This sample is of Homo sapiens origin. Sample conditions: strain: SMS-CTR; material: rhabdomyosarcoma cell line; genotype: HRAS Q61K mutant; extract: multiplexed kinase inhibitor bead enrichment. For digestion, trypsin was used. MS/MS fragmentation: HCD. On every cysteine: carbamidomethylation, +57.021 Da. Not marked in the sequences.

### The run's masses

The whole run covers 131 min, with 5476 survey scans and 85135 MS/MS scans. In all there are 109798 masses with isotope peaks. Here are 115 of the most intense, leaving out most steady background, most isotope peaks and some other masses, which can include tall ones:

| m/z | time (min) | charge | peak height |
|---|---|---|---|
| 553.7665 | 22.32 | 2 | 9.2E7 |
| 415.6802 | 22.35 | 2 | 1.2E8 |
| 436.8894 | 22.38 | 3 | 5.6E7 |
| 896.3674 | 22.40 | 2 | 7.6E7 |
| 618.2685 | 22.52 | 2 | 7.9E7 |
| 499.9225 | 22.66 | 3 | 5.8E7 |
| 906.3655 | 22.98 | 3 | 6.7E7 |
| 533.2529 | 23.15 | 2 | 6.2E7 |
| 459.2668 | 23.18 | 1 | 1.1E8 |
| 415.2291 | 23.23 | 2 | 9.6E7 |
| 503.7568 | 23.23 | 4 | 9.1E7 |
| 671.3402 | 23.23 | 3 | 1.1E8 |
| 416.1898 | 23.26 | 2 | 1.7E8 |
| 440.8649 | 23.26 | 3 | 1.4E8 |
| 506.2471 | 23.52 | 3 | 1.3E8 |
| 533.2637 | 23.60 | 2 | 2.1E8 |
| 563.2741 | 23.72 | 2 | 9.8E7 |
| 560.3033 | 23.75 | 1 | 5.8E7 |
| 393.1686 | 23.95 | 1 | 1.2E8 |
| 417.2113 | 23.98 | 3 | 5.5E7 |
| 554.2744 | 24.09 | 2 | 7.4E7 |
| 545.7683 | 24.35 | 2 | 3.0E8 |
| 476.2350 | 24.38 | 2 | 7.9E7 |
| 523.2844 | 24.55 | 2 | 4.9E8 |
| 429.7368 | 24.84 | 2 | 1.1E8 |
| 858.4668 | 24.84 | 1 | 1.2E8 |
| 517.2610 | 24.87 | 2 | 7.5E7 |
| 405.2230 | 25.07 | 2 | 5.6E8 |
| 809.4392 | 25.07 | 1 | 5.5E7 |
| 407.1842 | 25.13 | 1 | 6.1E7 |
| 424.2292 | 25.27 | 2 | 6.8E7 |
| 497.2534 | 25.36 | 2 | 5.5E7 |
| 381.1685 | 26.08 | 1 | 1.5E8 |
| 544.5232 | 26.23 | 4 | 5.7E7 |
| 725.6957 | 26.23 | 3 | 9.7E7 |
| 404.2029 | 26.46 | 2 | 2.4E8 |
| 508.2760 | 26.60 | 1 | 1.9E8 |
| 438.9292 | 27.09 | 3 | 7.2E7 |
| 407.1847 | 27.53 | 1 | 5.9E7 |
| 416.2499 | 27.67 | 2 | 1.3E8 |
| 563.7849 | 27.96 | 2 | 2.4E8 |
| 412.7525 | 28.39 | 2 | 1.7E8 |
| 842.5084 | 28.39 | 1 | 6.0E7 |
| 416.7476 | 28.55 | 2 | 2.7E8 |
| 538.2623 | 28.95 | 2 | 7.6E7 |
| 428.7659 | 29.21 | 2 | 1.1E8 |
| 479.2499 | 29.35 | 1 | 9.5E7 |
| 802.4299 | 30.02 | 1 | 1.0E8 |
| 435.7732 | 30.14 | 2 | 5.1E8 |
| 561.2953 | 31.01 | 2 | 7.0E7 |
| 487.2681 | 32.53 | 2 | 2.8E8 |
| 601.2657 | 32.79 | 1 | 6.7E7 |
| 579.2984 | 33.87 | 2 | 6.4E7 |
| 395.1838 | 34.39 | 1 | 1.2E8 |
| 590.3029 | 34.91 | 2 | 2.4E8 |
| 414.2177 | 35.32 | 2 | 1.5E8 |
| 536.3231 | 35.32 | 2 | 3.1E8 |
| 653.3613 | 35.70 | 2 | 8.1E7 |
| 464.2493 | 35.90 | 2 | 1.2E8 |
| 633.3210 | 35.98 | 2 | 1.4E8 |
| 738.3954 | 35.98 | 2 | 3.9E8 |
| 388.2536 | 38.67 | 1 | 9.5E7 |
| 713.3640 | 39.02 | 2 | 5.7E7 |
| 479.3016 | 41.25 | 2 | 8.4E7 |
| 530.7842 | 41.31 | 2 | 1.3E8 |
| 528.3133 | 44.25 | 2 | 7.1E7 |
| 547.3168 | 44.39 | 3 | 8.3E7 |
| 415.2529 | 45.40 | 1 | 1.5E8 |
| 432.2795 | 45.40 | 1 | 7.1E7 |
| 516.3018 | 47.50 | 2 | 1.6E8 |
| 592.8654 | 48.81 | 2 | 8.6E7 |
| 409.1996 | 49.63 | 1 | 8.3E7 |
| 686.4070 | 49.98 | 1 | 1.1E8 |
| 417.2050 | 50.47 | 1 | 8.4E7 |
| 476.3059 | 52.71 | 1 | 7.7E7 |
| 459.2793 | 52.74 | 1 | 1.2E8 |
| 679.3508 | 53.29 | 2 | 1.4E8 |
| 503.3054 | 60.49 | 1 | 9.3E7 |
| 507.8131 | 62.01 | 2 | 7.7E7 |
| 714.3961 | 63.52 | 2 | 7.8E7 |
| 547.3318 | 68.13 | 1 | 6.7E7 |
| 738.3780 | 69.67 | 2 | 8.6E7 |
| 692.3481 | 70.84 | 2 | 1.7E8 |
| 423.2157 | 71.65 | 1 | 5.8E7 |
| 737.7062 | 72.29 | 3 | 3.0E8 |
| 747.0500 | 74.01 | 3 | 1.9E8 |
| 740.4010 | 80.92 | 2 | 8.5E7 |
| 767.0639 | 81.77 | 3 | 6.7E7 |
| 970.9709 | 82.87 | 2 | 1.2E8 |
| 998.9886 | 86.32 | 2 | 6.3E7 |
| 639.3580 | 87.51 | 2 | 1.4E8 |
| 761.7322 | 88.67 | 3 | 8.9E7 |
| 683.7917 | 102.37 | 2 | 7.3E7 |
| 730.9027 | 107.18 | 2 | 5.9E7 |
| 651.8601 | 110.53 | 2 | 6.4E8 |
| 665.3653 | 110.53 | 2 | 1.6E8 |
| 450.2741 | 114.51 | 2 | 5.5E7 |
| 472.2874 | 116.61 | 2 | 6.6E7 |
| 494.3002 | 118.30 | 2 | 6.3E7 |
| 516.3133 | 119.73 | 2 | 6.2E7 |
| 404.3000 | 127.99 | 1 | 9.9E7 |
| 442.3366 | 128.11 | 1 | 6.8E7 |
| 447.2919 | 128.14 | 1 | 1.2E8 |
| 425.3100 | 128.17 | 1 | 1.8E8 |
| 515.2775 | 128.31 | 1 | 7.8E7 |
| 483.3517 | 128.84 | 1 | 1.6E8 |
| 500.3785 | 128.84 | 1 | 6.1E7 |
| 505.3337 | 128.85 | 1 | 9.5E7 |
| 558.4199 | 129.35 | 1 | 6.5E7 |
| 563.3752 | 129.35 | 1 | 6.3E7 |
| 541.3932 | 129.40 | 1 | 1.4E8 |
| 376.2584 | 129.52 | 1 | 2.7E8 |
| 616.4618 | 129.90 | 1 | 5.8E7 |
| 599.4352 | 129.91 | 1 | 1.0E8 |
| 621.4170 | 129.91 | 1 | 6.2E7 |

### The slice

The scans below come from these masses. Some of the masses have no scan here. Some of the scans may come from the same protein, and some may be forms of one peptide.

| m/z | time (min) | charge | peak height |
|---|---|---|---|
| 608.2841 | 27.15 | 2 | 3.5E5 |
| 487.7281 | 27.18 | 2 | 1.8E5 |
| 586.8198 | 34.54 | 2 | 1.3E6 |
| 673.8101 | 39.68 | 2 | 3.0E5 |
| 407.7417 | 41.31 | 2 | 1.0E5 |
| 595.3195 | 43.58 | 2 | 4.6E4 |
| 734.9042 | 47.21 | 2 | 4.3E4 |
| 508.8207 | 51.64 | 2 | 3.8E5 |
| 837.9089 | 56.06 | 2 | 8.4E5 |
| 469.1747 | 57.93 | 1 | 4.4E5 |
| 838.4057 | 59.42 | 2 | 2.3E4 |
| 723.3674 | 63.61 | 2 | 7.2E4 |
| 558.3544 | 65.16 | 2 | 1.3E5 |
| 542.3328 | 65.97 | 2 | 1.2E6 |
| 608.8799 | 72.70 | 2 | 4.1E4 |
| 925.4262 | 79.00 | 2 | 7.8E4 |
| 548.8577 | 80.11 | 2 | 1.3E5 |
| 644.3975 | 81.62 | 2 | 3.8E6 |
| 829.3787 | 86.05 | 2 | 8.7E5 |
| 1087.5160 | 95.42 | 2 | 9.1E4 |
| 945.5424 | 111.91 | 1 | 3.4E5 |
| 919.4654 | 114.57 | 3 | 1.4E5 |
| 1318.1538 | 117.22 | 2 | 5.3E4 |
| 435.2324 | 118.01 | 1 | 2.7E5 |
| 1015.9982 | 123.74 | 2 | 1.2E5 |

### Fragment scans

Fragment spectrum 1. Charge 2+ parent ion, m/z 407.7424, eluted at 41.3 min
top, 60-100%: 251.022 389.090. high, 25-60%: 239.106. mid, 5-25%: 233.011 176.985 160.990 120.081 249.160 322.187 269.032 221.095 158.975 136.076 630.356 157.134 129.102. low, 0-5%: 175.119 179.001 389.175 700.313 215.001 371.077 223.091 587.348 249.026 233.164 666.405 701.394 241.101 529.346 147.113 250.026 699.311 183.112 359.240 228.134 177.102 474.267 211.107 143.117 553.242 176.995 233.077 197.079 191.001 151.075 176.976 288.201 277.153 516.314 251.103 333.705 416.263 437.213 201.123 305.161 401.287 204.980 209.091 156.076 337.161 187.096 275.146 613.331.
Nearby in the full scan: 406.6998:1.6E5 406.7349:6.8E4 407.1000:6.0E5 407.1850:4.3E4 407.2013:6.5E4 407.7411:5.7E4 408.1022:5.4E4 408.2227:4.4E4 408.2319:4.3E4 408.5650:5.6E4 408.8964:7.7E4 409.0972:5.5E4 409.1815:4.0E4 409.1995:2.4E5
ID: ISPSAALR (20%) or LNLDALR (20%) or LNIDALR (20%) or something unlisted (40%)
Interpreted peaks for the first candidate: y1 (175.119); y2 (288.201); y3 (359.240); y7 (701.394); b2 (201.123); b2-H2O (183.112)

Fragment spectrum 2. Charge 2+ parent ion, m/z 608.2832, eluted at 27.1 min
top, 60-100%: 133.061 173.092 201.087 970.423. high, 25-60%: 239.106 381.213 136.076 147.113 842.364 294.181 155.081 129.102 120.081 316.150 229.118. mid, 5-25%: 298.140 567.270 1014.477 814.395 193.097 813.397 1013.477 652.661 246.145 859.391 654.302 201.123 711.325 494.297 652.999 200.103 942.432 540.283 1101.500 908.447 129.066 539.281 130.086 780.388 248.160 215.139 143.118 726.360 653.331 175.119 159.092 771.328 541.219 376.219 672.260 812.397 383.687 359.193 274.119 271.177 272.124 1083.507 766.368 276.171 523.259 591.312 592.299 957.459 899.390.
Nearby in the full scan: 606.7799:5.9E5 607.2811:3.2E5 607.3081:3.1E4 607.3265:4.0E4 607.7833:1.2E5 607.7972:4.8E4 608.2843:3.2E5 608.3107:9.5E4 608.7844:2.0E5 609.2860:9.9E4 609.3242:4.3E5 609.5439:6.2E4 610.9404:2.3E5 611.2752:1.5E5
ID: AGAVMHSGMQIN (99%)
From: Isoform ZAKbeta of Mitogen-activated protein kinase kinase kinase 20 (MAP3K20, Q9NYL2-2)
Interpreted peaks: y1 (133.061); y2 (246.145); b2 (129.066); b3 (200.103); b6 (567.270); b7 (654.302); b8 (711.325); b9 (842.364); b10 (970.423); b11 (1083.507); y2-NH3 (229.118); y8-H2O (899.390); a10 (942.432)

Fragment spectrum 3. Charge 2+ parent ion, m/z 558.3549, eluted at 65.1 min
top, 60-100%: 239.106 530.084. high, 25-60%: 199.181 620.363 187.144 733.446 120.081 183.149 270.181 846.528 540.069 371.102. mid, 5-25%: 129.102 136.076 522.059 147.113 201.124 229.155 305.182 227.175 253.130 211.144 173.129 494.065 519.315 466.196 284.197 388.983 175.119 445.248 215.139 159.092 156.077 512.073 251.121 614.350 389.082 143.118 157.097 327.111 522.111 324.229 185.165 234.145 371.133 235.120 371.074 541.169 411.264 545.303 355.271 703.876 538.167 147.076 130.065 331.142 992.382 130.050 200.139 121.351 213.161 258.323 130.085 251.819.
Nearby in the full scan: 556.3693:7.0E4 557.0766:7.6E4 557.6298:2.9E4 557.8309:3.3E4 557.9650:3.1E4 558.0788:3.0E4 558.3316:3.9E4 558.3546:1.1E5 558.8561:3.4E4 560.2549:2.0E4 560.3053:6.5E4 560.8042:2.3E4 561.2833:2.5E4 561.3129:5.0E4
ID: VGILITTIASK (99%)
From: Transportin-1 (TNPO1, Q92973)
Interpreted peaks: y1 (147.113); y2 (234.145); y3 (305.182); y5 (519.315); y6 (620.363); y7 (733.446); y8 (846.528); b2 (157.097); b3 (270.181); y1-NH3 (130.085); a2 (129.102); internal-GIL (284.197)

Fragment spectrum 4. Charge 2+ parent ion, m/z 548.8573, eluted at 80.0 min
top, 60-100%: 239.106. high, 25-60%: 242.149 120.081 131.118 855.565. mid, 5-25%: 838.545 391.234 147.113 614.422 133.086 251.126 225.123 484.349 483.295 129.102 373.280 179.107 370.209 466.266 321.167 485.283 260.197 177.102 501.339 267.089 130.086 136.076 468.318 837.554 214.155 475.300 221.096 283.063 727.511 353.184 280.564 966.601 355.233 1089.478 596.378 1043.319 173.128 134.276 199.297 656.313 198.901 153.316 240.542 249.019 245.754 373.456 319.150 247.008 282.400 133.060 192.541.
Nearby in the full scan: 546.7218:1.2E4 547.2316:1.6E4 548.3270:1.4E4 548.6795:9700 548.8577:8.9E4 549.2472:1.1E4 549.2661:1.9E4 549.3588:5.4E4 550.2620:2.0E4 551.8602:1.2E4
ID: LQQILQLLK (99%)
From: Transportin-1 (TNPO1, Q92973)
Interpreted peaks: y1 (147.113); y2 (260.197); y3 (373.280); y4 (501.339); y5 (614.422); y6 (727.511); y7 (855.565); b2 (242.149); b3 (370.209); b4 (483.295); b5 (596.378); y1-H2O (129.102); y1-NH3 (130.086); y7-NH3 (838.545); y8-NH3 (966.601); b2-NH3 (225.123); b3-NH3 (353.184); b4-NH3 (466.266); a2 (214.155); internal-QIL (355.233); internal-ILQL (468.318)

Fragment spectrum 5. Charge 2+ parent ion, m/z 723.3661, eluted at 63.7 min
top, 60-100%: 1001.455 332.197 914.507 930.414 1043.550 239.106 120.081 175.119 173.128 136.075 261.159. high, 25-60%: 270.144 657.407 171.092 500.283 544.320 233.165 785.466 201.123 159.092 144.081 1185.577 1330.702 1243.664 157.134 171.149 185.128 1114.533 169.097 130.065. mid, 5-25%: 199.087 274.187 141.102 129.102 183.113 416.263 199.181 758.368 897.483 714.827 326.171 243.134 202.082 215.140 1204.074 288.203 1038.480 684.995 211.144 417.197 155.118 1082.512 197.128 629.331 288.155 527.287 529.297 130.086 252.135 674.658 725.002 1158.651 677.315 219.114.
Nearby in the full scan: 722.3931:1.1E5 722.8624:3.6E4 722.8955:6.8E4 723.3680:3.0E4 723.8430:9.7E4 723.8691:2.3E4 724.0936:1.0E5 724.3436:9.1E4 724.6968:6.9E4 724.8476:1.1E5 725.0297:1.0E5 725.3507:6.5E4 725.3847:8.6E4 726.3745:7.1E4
ID: LFALAGDEEPEVR (99%)
From: Transportin-1 (TNPO1, Q92973)
Interpreted peaks: y1 (175.119); y2 (274.187); y4 (500.283); y5 (629.331); y6 (758.368); y8 (930.414); y9 (1001.455); y10 (1114.533); y11 (1185.577); b2 (261.159); b3 (332.197); a2 (233.165); internal-PEV (326.171); imm(F) (120.081)

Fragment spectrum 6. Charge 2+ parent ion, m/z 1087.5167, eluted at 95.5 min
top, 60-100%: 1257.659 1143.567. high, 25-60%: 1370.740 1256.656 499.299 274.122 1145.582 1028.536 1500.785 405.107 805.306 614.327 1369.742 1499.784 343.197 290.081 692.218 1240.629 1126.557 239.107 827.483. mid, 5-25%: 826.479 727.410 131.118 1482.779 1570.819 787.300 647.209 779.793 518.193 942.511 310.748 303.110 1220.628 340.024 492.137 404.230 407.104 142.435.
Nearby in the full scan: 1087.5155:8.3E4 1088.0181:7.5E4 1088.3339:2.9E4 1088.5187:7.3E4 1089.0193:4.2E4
ID: ICEDSAEILDSDVLDRPLN (99%)
From: Transportin-1 (TNPO1, Q92973)
Interpreted peaks: y3 (343.197); y4 (499.299); y5 (614.327); y6 (727.410); y7 (826.479); y9 (1028.536); y10 (1143.567); y11 (1256.656); y12 (1369.742); b2 (274.122); b4 (518.193); b7 (805.306); b7-H2O (787.300); internal-CE (290.081); internal-CED (405.107); internal-CEDS (492.137); y7 13C (827.483)

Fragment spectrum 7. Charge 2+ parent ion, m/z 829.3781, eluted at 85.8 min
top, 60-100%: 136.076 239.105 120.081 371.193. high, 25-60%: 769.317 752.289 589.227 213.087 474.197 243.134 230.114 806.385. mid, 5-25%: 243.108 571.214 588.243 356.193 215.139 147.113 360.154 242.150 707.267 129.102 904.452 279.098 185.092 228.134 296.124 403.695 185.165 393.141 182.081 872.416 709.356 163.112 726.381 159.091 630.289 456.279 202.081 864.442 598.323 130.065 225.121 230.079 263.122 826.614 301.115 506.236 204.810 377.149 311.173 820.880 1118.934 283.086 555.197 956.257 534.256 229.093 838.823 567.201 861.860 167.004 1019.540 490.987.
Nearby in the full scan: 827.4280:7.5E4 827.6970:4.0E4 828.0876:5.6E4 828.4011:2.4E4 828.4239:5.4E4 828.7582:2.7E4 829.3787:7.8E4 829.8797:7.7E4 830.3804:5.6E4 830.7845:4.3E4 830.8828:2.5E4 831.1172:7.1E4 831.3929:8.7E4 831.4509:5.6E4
ID: LEQLNQYPDFNNY (99%)
From: Transportin-1 (TNPO1, Q92973)
Interpreted peaks: y1 (182.081); y2 (296.124); y6 (769.317); b2 (243.134); b3 (371.193); b5 (598.323); b6 (726.381); y2-NH3 (279.098); y3-NH3 (393.141); y6-NH3 (752.289); b2-H2O (225.121); b6-NH3 (709.356); b7-NH3 (872.416); a2 (215.139); internal-QLN (356.193); internal-PDF (360.154); internal-DFN (377.149); internal-PDFN (474.197); internal-PDFNN (588.243); imm(F) (120.081); imm(Y) (136.076)

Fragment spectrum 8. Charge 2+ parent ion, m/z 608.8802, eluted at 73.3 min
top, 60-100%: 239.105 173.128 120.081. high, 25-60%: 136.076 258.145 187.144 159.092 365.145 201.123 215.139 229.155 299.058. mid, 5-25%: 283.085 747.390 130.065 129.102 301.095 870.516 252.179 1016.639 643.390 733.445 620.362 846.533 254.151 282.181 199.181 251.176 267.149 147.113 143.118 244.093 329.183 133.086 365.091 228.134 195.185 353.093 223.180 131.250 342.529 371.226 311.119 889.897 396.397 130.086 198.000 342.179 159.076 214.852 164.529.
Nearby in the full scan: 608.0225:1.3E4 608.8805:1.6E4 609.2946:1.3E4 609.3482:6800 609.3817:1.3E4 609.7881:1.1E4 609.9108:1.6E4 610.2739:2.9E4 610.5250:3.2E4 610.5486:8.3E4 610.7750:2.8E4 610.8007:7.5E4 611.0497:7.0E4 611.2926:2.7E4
Against scan 3, the neutral mass is about 101.05 Da heavier. Recurring here: that scan's y1, y6, y7 and y8. Shifted by that mass: that scan's b2 to 258.145 (b3 here), b3 to 371.226 (b4 here).
ID: TVGILITTIASK (99%)
From: Transportin-1 (TNPO1, Q92973)
Interpreted peaks: y1 (147.113); y6 (620.362); y7 (733.445); y8 (846.533); y10 (1016.639); b2 (201.123); b3 (258.145); b4 (371.226); y1-H2O (129.102); y1-NH3 (130.086); a2 (173.128)

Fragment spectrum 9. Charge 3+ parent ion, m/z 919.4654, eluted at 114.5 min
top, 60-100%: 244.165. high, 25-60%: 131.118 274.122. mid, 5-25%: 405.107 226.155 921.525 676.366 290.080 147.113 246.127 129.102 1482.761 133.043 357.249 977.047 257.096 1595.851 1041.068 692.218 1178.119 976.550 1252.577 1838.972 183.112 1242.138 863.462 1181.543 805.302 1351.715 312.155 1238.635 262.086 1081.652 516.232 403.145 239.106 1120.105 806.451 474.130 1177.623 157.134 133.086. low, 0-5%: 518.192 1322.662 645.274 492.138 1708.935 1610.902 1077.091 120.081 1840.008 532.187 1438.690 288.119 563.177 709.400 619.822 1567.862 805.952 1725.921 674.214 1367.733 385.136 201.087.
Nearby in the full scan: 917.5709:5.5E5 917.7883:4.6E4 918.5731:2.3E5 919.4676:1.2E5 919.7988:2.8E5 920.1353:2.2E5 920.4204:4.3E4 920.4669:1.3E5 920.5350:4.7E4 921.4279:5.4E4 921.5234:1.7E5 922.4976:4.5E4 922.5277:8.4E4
Relative to scan 6, the neutral mass is about 582.36 Da heavier. The peaks in common include scan 6's b2, b4 and b7. Moved by the same mass: scan 6's y4 to 1081.652 (y9 here), y9 to 1610.902 (y14 here), y10 to 1725.921 (y15 here).
ID: ICEDSAEILDSDVLDRPLNIMIPK (99%)
From: Transportin-1 (TNPO1, Q92973)
Interpreted peaks: y1 (147.113); y2 (244.165); y3 (357.249); y9 (1081.652); y14 (1610.902); y14^2 (805.952); y15 (1725.921); y15^2 (863.462); y17^2 (976.550); y18^2 (1041.068); y20^2 (1120.105); y21^2 (1177.623); y22^2 (1242.138); b2 (274.122); b4 (518.192); b7 (805.302); y1-H2O (129.102); y2-H2O (226.155); a2 (246.127); internal-AE (201.087); internal-CE-CO (262.086); internal-SAE (288.119); internal-CE (290.080); internal-EDSA (403.145); internal-CED (405.107); internal-CEDS (492.138); imm(C(cam)) (133.043); y14^2 13C (806.451); y17^2 13C (977.047); y21^2 13C (1178.119)

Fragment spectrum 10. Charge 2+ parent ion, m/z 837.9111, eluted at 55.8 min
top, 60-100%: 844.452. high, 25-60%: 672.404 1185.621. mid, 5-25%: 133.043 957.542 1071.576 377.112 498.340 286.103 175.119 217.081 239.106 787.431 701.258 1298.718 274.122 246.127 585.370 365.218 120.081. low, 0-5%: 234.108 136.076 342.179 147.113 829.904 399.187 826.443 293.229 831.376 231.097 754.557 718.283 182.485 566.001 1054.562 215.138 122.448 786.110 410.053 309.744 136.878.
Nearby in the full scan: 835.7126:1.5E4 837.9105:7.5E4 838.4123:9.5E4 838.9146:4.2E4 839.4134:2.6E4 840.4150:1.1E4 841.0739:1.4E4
ID: SECLNNIGDSSPLIR (99%)
From: Transportin-1 (TNPO1, Q92973)
Interpreted peaks: y1 (175.119); y4 (498.340); y5 (585.370); y6 (672.404); y7 (787.431); y8 (844.452); y9 (957.542); y10 (1071.576); y11 (1185.621); y12 (1298.718); b2 (217.081); b3 (377.112); b6 (718.283); b7 (831.376); y8-H2O (826.443); y10-NH3 (1054.562); b6-NH3 (701.258); internal-CL-CO (246.127); internal-CL (274.122); internal-LNN (342.179); imm(C(cam)) (133.043)

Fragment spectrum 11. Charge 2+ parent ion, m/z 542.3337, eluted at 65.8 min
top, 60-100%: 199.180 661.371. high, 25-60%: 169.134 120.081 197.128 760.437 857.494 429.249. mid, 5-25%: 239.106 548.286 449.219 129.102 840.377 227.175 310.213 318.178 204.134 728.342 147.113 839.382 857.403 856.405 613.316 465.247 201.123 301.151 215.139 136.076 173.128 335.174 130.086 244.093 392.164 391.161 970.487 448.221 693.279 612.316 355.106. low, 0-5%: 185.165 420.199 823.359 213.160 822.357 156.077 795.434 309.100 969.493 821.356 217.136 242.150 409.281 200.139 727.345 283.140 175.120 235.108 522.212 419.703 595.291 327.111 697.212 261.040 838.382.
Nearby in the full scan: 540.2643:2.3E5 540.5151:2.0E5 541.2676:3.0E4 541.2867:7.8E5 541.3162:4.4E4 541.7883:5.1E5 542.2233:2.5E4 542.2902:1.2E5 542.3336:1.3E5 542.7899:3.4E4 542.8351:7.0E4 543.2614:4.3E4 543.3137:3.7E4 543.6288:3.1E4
ID: LIPVLVNGMK (99%)
From: Transportin-1 (TNPO1, Q92973)
Interpreted peaks: y1 (147.113); y3 (335.174); y4 (449.219); y5 (548.286); y6 (661.371); y7 (760.437); y8 (857.494); y8^2 (429.249); b2 (227.175); y1-H2O (129.102); y1-NH3 (130.086); a2 (199.180); internal-PV-CO (169.134); internal-VL-CO (185.165); internal-PV (197.128); internal-VL (213.160); internal-IPV (310.213); internal-PVLV (409.281)
Probably mixed in: LLQDFFNGK (2+, m/z 541.29): y2 (204.134); y3 (318.178); y4 (465.247); y5 (612.316); y6 (727.345)

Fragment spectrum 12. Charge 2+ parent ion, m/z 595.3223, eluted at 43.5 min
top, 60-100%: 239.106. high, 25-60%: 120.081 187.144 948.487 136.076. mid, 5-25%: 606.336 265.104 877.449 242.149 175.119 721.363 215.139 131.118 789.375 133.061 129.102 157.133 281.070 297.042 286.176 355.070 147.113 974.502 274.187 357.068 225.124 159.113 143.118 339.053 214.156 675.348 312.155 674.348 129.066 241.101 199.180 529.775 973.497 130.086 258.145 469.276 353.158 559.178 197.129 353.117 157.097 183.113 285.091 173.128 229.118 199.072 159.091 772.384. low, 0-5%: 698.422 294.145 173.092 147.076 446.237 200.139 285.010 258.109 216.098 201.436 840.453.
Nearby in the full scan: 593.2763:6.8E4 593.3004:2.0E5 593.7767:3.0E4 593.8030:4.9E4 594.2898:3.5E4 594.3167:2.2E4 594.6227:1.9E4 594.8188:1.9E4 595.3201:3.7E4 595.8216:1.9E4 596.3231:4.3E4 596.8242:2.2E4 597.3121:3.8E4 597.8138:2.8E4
ID: LQAGVDGFQVR (99%)
From: Amino acid transporter heavy chain SLC3A2 (SLC3A2, P08195)
Interpreted peaks: y1 (175.119); y2 (274.187); y5 (606.336); y6 (721.363); y8 (877.449); y9 (948.487); b2 (242.149); b5 (469.276); y10-H2O^2 (529.775); b2-NH3 (225.124); a2 (214.156); imm(F) (120.081)

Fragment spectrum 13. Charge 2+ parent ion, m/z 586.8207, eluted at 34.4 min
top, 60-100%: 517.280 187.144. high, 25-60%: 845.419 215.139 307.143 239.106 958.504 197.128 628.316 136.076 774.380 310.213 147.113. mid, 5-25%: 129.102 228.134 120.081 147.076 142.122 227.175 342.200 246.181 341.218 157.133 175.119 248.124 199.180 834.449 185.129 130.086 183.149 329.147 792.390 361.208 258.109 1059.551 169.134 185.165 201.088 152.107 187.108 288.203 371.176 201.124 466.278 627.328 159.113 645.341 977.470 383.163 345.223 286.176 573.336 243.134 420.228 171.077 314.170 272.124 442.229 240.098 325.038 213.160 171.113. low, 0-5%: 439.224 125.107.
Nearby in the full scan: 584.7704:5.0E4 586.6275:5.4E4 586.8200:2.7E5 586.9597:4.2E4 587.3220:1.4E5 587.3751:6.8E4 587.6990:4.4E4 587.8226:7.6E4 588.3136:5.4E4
ID: LTLAEQPICK (99%)
From: Transportin-1 (TNPO1, Q92973) (or a close relative)
Interpreted peaks: y1 (147.113); y2 (307.143); y3 (420.228); y4 (517.280); y5 (645.341); y6 (774.380); y7 (845.419); y8 (958.504); y9 (1059.551); b2 (215.139); y1-H2O (129.102); y1-NH3 (130.086); y5-NH3 (628.316); b2-H2O (197.128); b3-H2O (310.213); a2 (187.144); internal-LA-CO (157.133); internal-LA (185.129); internal-AE (201.088); internal-EQ-H2O (240.098); internal-EQ (258.109); internal-TLA (286.176); internal-LAE (314.170); internal-AEQ (329.147); internal-PIC (371.176); internal-LAEQ (442.229)

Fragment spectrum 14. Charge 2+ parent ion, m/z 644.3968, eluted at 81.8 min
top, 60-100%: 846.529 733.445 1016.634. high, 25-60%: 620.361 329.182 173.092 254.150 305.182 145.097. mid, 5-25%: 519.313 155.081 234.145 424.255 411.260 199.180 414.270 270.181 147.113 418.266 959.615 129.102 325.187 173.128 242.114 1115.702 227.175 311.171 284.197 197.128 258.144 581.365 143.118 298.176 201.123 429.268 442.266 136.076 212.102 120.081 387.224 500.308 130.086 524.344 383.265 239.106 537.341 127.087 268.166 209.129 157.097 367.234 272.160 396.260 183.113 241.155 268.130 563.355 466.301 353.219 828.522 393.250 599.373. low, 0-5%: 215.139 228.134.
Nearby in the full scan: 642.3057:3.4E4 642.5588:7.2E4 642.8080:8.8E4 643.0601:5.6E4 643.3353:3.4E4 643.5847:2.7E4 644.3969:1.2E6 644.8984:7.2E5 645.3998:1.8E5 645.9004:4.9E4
Relative to scan 8, the neutral mass is about 71.03 Da heavier. The peaks in common include that scan's y1, y6, y7, y8 and y10. Shifted by that mass: scan 8's b2 to 272.160 (b3 here), b3 to 329.182 (b4 here), b4 to 442.266 (b5 here).
ID: ATVGILITTIASK (99%)
From: Transportin-1 (TNPO1, Q92973)
Interpreted peaks: y1 (147.113); y2 (234.145); y3 (305.182); y4 (418.266); y5 (519.313); y6 (620.361); y7 (733.445); y8 (846.529); y9 (959.615); y10 (1016.634); y11 (1115.702); b2 (173.092); b3 (272.160); b4 (329.182); b5 (442.266); y1-H2O (129.102); y1-NH3 (130.086); y8-H2O (828.522); y10-NH3^2 (500.308); b2-H2O (155.081); b3-H2O (254.150); b4-H2O (311.171); b5-H2O (424.255); b6-H2O (537.341); a2 (145.097); a5 (414.270); internal-VG (157.097); internal-TV-CO (173.128); internal-TV-H2O (183.113); internal-IT-H2O (197.128); internal-IL-CO (199.180); internal-TV (201.123); internal-IT (215.139); internal-IL (227.175); internal-TVG (258.144); internal-VGI (270.181); internal-GIL (284.197); internal-VGIL (383.265); internal-TTIA (387.224); internal-LITT (429.268)

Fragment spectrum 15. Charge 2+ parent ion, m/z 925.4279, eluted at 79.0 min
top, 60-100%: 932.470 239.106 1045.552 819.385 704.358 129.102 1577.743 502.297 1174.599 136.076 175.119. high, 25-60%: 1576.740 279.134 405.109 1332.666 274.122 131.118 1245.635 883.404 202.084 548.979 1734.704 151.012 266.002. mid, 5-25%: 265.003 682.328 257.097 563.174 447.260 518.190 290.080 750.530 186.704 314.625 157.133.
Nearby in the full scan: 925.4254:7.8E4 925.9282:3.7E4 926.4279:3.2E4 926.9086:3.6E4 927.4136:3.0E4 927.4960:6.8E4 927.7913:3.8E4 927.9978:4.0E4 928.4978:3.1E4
Compared with scan 6, the neutral mass is about 324.18 Da lighter. Recurring here: scan 6's b2 and b4. Moved by the same mass: that scan's y4 to 175.119 (y1 here), y7 to 502.297 (y4 here), y9 to 704.358 (y6 here), y10 to 819.385 (y7 here), y11 to 932.470 (y8 here).
ID: ICEDSAEILDSDVLDR (99%)
From: Transportin-1 (TNPO1, Q92973)
Interpreted peaks: y1 (175.119); y4 (502.297); y6 (704.358); y7 (819.385); y8 (932.470); y9 (1045.552); y10 (1174.599); y11 (1245.635); y12 (1332.666); y14 (1576.740); b2 (274.122); b4 (518.190); internal-CE (290.080); internal-CED (405.109); y14 13C (1577.743)

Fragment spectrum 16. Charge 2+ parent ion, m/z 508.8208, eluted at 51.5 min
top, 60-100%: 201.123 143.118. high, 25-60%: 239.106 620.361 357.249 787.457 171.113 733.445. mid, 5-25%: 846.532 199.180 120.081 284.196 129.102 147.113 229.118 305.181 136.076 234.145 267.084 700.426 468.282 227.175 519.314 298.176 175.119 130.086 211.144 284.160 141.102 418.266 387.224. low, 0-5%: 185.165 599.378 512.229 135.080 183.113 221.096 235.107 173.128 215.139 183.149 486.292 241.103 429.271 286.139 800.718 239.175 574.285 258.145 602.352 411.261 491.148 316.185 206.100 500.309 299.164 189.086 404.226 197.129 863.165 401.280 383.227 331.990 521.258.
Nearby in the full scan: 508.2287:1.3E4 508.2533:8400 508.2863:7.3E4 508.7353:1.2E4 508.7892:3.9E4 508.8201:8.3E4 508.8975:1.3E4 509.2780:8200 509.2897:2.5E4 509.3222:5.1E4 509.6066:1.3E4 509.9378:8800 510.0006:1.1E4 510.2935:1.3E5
Relative to scan 3, this peptide measures about 99.07 Da lighter. The peaks in common include scan 3's y1, y2, y3, y5, y6, y7 and y8. Moved by the same mass: scan 3's b3 to 171.113 (b2 here).
ID: GILITTIASK (99%)
From: Transportin-1 (TNPO1, Q92973) (or a close relative)
Interpreted peaks: y1 (147.113); y2 (234.145); y3 (305.181); y4 (418.266); y5 (519.314); y6 (620.361); y7 (733.445); y8 (846.532); b2 (171.113); b3 (284.196); b6 (599.378); y1-H2O (129.102); y1-NH3 (130.086); y6-H2O (602.352); a2 (143.118); precursor-NH3^2 (500.309); internal-ITT-H2O (298.176); internal-ITT (316.185); internal-TTIA (387.224); internal-LITT (429.271)

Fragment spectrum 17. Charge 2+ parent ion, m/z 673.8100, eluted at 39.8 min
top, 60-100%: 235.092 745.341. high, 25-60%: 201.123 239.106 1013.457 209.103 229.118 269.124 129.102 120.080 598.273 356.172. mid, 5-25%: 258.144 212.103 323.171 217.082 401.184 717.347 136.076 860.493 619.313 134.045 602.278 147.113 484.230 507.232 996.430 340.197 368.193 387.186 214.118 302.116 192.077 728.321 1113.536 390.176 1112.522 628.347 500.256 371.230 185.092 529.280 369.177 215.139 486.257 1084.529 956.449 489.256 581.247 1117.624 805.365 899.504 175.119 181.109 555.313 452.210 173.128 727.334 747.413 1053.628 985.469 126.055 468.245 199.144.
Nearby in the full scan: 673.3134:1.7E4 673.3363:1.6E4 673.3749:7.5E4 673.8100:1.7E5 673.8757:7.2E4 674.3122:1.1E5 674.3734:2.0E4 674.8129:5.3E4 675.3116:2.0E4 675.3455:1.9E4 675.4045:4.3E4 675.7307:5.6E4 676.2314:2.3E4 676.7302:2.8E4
ID: AHFQNFPNGVTD (99%)
From: Transportin-1 (TNPO1, Q92973)
Interpreted peaks: y1 (134.045); y2 (235.092); y6 (602.278); b2 (209.103); b3 (356.172); b4 (484.230); b5 (598.273); b6 (745.341); b9 (1013.457); b9^2 (507.232); b10 (1112.522); y2-H2O (217.082); b5-NH3 (581.247); b6-H2O (727.334); b6-NH3 (728.321); b9-NH3 (996.430); a2 (181.109); a6 (717.347); a9 (985.469); a10 (1084.529); internal-VT-CO (173.128); internal-VT (201.123); internal-PN (212.103); internal-GVT (258.144); internal-PNG (269.124); internal-PNGV (368.193); internal-FQN (390.176); imm(F) (120.080)

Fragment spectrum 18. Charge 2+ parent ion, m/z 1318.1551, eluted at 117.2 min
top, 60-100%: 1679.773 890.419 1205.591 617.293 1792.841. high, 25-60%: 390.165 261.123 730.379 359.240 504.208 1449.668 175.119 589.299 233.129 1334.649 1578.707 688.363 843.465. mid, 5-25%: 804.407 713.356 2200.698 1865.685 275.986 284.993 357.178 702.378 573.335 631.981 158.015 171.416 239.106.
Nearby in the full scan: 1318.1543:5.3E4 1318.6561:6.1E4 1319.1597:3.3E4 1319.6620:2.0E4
ID: LLPYENLLTEDETTISDDVDIAR (99%)
From: Nuclear pore complex protein Nup160 (NUP160, Q12769)
Interpreted peaks: y1 (175.119); y3 (359.240); y5 (573.335); y6 (688.363); y8 (890.419); y11 (1205.591); y12 (1334.649); y13 (1449.668); y14 (1578.707); y15 (1679.773); y16 (1792.841); b6 (730.379); b7 (843.465); b6-NH3 (713.356); a6 (702.378); internal-PY-CO (233.129); internal-PY (261.123); internal-ENL (357.178); internal-PYE (390.165); internal-PYEN (504.208); internal-PYENL (617.293)

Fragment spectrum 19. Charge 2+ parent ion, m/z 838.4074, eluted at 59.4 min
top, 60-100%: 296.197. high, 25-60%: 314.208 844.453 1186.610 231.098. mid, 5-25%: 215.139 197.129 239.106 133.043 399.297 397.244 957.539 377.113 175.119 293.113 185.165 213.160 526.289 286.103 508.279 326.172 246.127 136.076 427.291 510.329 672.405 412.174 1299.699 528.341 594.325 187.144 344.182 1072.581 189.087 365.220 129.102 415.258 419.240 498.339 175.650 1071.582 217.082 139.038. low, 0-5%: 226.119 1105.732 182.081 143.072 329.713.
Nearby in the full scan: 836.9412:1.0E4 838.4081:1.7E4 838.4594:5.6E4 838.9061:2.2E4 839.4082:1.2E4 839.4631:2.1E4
Relative to scan 10, the neutral mass is about 0.99 Da heavier. Shared peaks include that scan's b2, b3, y1, y4, y6, y8, y9 and y10. Moved by the same mass: scan 10's y11 to 1186.610, y12 to 1299.699.
ID: SECLN(deam)NIGDSSPLIR (75%) or SECLNN(deam)IGDSSPLIR (10%)
These differ only in where the modification sits.
From: Transportin-1 (TNPO1, Q92973)
Interpreted peaks for the first candidate: y1 (175.119); y4 (498.339); y6 (672.405); y8 (844.453); y9 (957.539); y10 (1071.582); y11 (1186.610); y12 (1299.699); b2 (217.082); b3 (377.113); a2 (189.087); imm(C(cam)) (133.043); y10 13C (1072.581)

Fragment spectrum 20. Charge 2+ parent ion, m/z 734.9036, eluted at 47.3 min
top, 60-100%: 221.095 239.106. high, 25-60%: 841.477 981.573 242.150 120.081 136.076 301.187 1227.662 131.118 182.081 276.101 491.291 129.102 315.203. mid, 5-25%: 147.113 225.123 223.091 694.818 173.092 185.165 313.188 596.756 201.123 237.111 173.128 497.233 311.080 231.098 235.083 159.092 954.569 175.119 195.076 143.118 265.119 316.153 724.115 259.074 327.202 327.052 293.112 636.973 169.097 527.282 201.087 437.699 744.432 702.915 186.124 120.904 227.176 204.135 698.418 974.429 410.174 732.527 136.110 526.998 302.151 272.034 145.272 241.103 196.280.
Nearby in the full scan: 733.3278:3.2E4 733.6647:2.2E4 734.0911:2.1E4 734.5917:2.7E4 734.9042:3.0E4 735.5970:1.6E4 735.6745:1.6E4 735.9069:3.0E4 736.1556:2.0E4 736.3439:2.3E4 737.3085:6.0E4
ID: LQASDLPASASLPAK (99%)
From: Amino acid transporter heavy chain SLC3A2 (SLC3A2, P08195)
Interpreted peaks: y1 (147.113); y3 (315.203); y8 (744.432); y9 (841.477); y10 (954.569); y13 (1227.662); b2 (242.150); b3 (313.188); y1-H2O (129.102); y2-NH3 (201.123); b2-NH3 (225.123); b5-H2O (497.233); internal-SDL (316.153); internal-PASASL (527.282)

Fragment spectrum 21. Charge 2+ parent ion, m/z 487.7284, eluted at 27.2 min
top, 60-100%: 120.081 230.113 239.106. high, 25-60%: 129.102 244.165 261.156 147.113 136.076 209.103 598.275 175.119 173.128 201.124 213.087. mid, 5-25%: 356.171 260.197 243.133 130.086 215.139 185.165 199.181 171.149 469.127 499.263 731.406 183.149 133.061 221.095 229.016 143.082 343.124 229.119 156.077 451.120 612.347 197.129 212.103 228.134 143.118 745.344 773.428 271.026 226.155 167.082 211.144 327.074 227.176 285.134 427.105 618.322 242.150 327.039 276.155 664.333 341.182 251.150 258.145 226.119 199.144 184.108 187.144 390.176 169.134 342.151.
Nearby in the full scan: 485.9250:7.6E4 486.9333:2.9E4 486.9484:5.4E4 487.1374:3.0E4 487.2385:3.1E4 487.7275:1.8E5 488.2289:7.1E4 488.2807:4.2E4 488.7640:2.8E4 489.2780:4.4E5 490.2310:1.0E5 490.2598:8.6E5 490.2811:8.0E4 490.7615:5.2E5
Compared with scan 17, this peptide measures about 372.16 Da lighter. Recurring here: scan 17's b2, b3, b5 and b6. Shifted by that mass: that scan's y6 to 230.113 (y2 here).
ID: AHFQNFPN (98%)
From: Transportin-1 (TNPO1, Q92973)
Interpreted peaks: y1 (133.061); y2 (230.113); b2 (209.103); b3 (356.171); b5 (598.275); b6 (745.344); y2-H2O (212.103); y2-NH3 (213.087); internal-FQN (390.176); imm(F) (120.081)

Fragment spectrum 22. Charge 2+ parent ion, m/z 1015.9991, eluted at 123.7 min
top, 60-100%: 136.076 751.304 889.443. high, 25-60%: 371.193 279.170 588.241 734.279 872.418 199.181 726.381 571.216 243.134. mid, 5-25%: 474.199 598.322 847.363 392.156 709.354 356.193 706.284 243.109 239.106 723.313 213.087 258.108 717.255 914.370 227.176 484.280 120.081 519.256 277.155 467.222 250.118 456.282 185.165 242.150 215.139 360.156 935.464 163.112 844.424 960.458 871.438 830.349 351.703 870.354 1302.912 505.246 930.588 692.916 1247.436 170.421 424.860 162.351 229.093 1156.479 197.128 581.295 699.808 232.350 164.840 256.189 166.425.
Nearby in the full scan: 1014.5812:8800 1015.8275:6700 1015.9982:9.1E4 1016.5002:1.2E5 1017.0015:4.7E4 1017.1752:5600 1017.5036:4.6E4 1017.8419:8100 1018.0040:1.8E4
Compared with scan 7, the neutral mass is about 373.24 Da heavier. Recurring here: scan 7's b2, b3, b5 and b6.
ID: LEQLNQYPDFNNYLIF (90%)
From: Transportin-1 (TNPO1, Q92973)
Interpreted peaks: y2 (279.170); b2 (243.134); b3 (371.193); b4 (484.280); b5 (598.322); b6 (726.381); b7 (889.443); b5-NH3 (581.295); b6-NH3 (709.354); b7-H2O (871.438); b7-NH3 (872.418); a2 (215.139); a4 (456.282); internal-QLN (356.193); internal-PDF (360.156); internal-NNY (392.156); internal-PDFN (474.199); internal-LNQY (519.256); internal-PDFNN (588.241); internal-PDFNNY (751.304); imm(F) (120.081); imm(Y) (136.076)

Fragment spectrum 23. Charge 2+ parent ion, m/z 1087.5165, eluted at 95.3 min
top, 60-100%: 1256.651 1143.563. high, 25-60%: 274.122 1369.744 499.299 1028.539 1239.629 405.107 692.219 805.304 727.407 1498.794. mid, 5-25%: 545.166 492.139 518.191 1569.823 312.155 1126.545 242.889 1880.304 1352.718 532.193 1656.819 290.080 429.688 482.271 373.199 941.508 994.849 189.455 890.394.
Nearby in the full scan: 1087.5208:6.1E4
The same precursor as scan 6 and at about the same time. Recurring here: that scan's b4, b7, y4, y6, y9, y10, y11 and y12.
ID: ICEDSAEILDSDVLDRPLN (99%)
From: Transportin-1 (TNPO1, Q92973)
Interpreted peaks: y4 (499.299); y6 (727.407); y8 (941.508); y9 (1028.539); y10 (1143.563); y11 (1256.651); y12 (1369.744); y13 (1498.794); y14 (1569.823); b2 (274.122); b4 (518.191); b7 (805.304); y4-NH3 (482.271); y10-NH3 (1126.545); y11-NH3 (1239.629); y12-NH3 (1352.718); internal-CE (290.080); internal-CED (405.107); internal-CEDS (492.139)

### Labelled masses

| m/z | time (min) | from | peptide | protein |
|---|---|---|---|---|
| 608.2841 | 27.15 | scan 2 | AGAVMHSGMQIN | MAP3K20 |
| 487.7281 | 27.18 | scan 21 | AHFQNFPN | TNPO1 |
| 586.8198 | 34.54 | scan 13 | LTLAEQPICK | TNPO1 (or a close relative) |
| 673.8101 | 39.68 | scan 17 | AHFQNFPNGVTD | TNPO1 |
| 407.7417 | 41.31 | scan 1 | ISPSAALR (only a guess) | - |
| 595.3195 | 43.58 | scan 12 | LQAGVDGFQVR | SLC3A2 |
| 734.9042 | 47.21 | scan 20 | LQASDLPASASLPAK | SLC3A2 |
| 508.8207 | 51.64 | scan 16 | GILITTIASK | TNPO1 (or a close relative) |
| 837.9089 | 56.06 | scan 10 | SECLNNIGDSSPLIR | TNPO1 |
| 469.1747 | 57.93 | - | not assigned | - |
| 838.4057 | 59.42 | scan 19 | SECLN(deam)NIGDSSPLIR (site uncertain) | TNPO1 |
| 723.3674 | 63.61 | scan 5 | LFALAGDEEPEVR | TNPO1 |
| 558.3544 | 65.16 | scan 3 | VGILITTIASK | TNPO1 |
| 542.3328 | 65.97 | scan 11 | LIPVLVNGMK | TNPO1 |
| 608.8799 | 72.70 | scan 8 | TVGILITTIASK | TNPO1 |
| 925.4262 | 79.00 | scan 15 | ICEDSAEILDSDVLDR | TNPO1 |
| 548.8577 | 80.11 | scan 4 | LQQILQLLK | TNPO1 |
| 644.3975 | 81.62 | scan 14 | ATVGILITTIASK | TNPO1 |
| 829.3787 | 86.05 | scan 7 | LEQLNQYPDFNNY | TNPO1 |
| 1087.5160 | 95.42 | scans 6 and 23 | ICEDSAEILDSDVLDRPLN | TNPO1 |
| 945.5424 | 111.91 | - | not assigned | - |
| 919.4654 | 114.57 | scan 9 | ICEDSAEILDSDVLDRPLNIMIPK | TNPO1 |
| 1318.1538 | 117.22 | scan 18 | LLPYENLLTEDETTISDDVDIAR | NUP160 |
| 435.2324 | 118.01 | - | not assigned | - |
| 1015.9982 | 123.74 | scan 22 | LEQLNQYPDFNNYLIF | TNPO1 |

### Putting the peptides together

- Scans 3, 4, 5, 6, 7, 8, 9, 10, 11, 13, 14, 15, 16, 17, 19, 21, 22 and 23: 16 peptides of Transportin-1 (TNPO1, Q92973). These scans cover residues 20-28, 45-60, 86-97, 101-128, 163-186, 228-240, 289-298 and 308-317 of its 898 residues. 2 of the peptides could also come from a close relative.
- Scans 12 and 20: 2 peptides of Amino acid transporter heavy chain SLC3A2 (SLC3A2, P08195). These scans cover residues 338-348 and 578-592 of its 630 residues.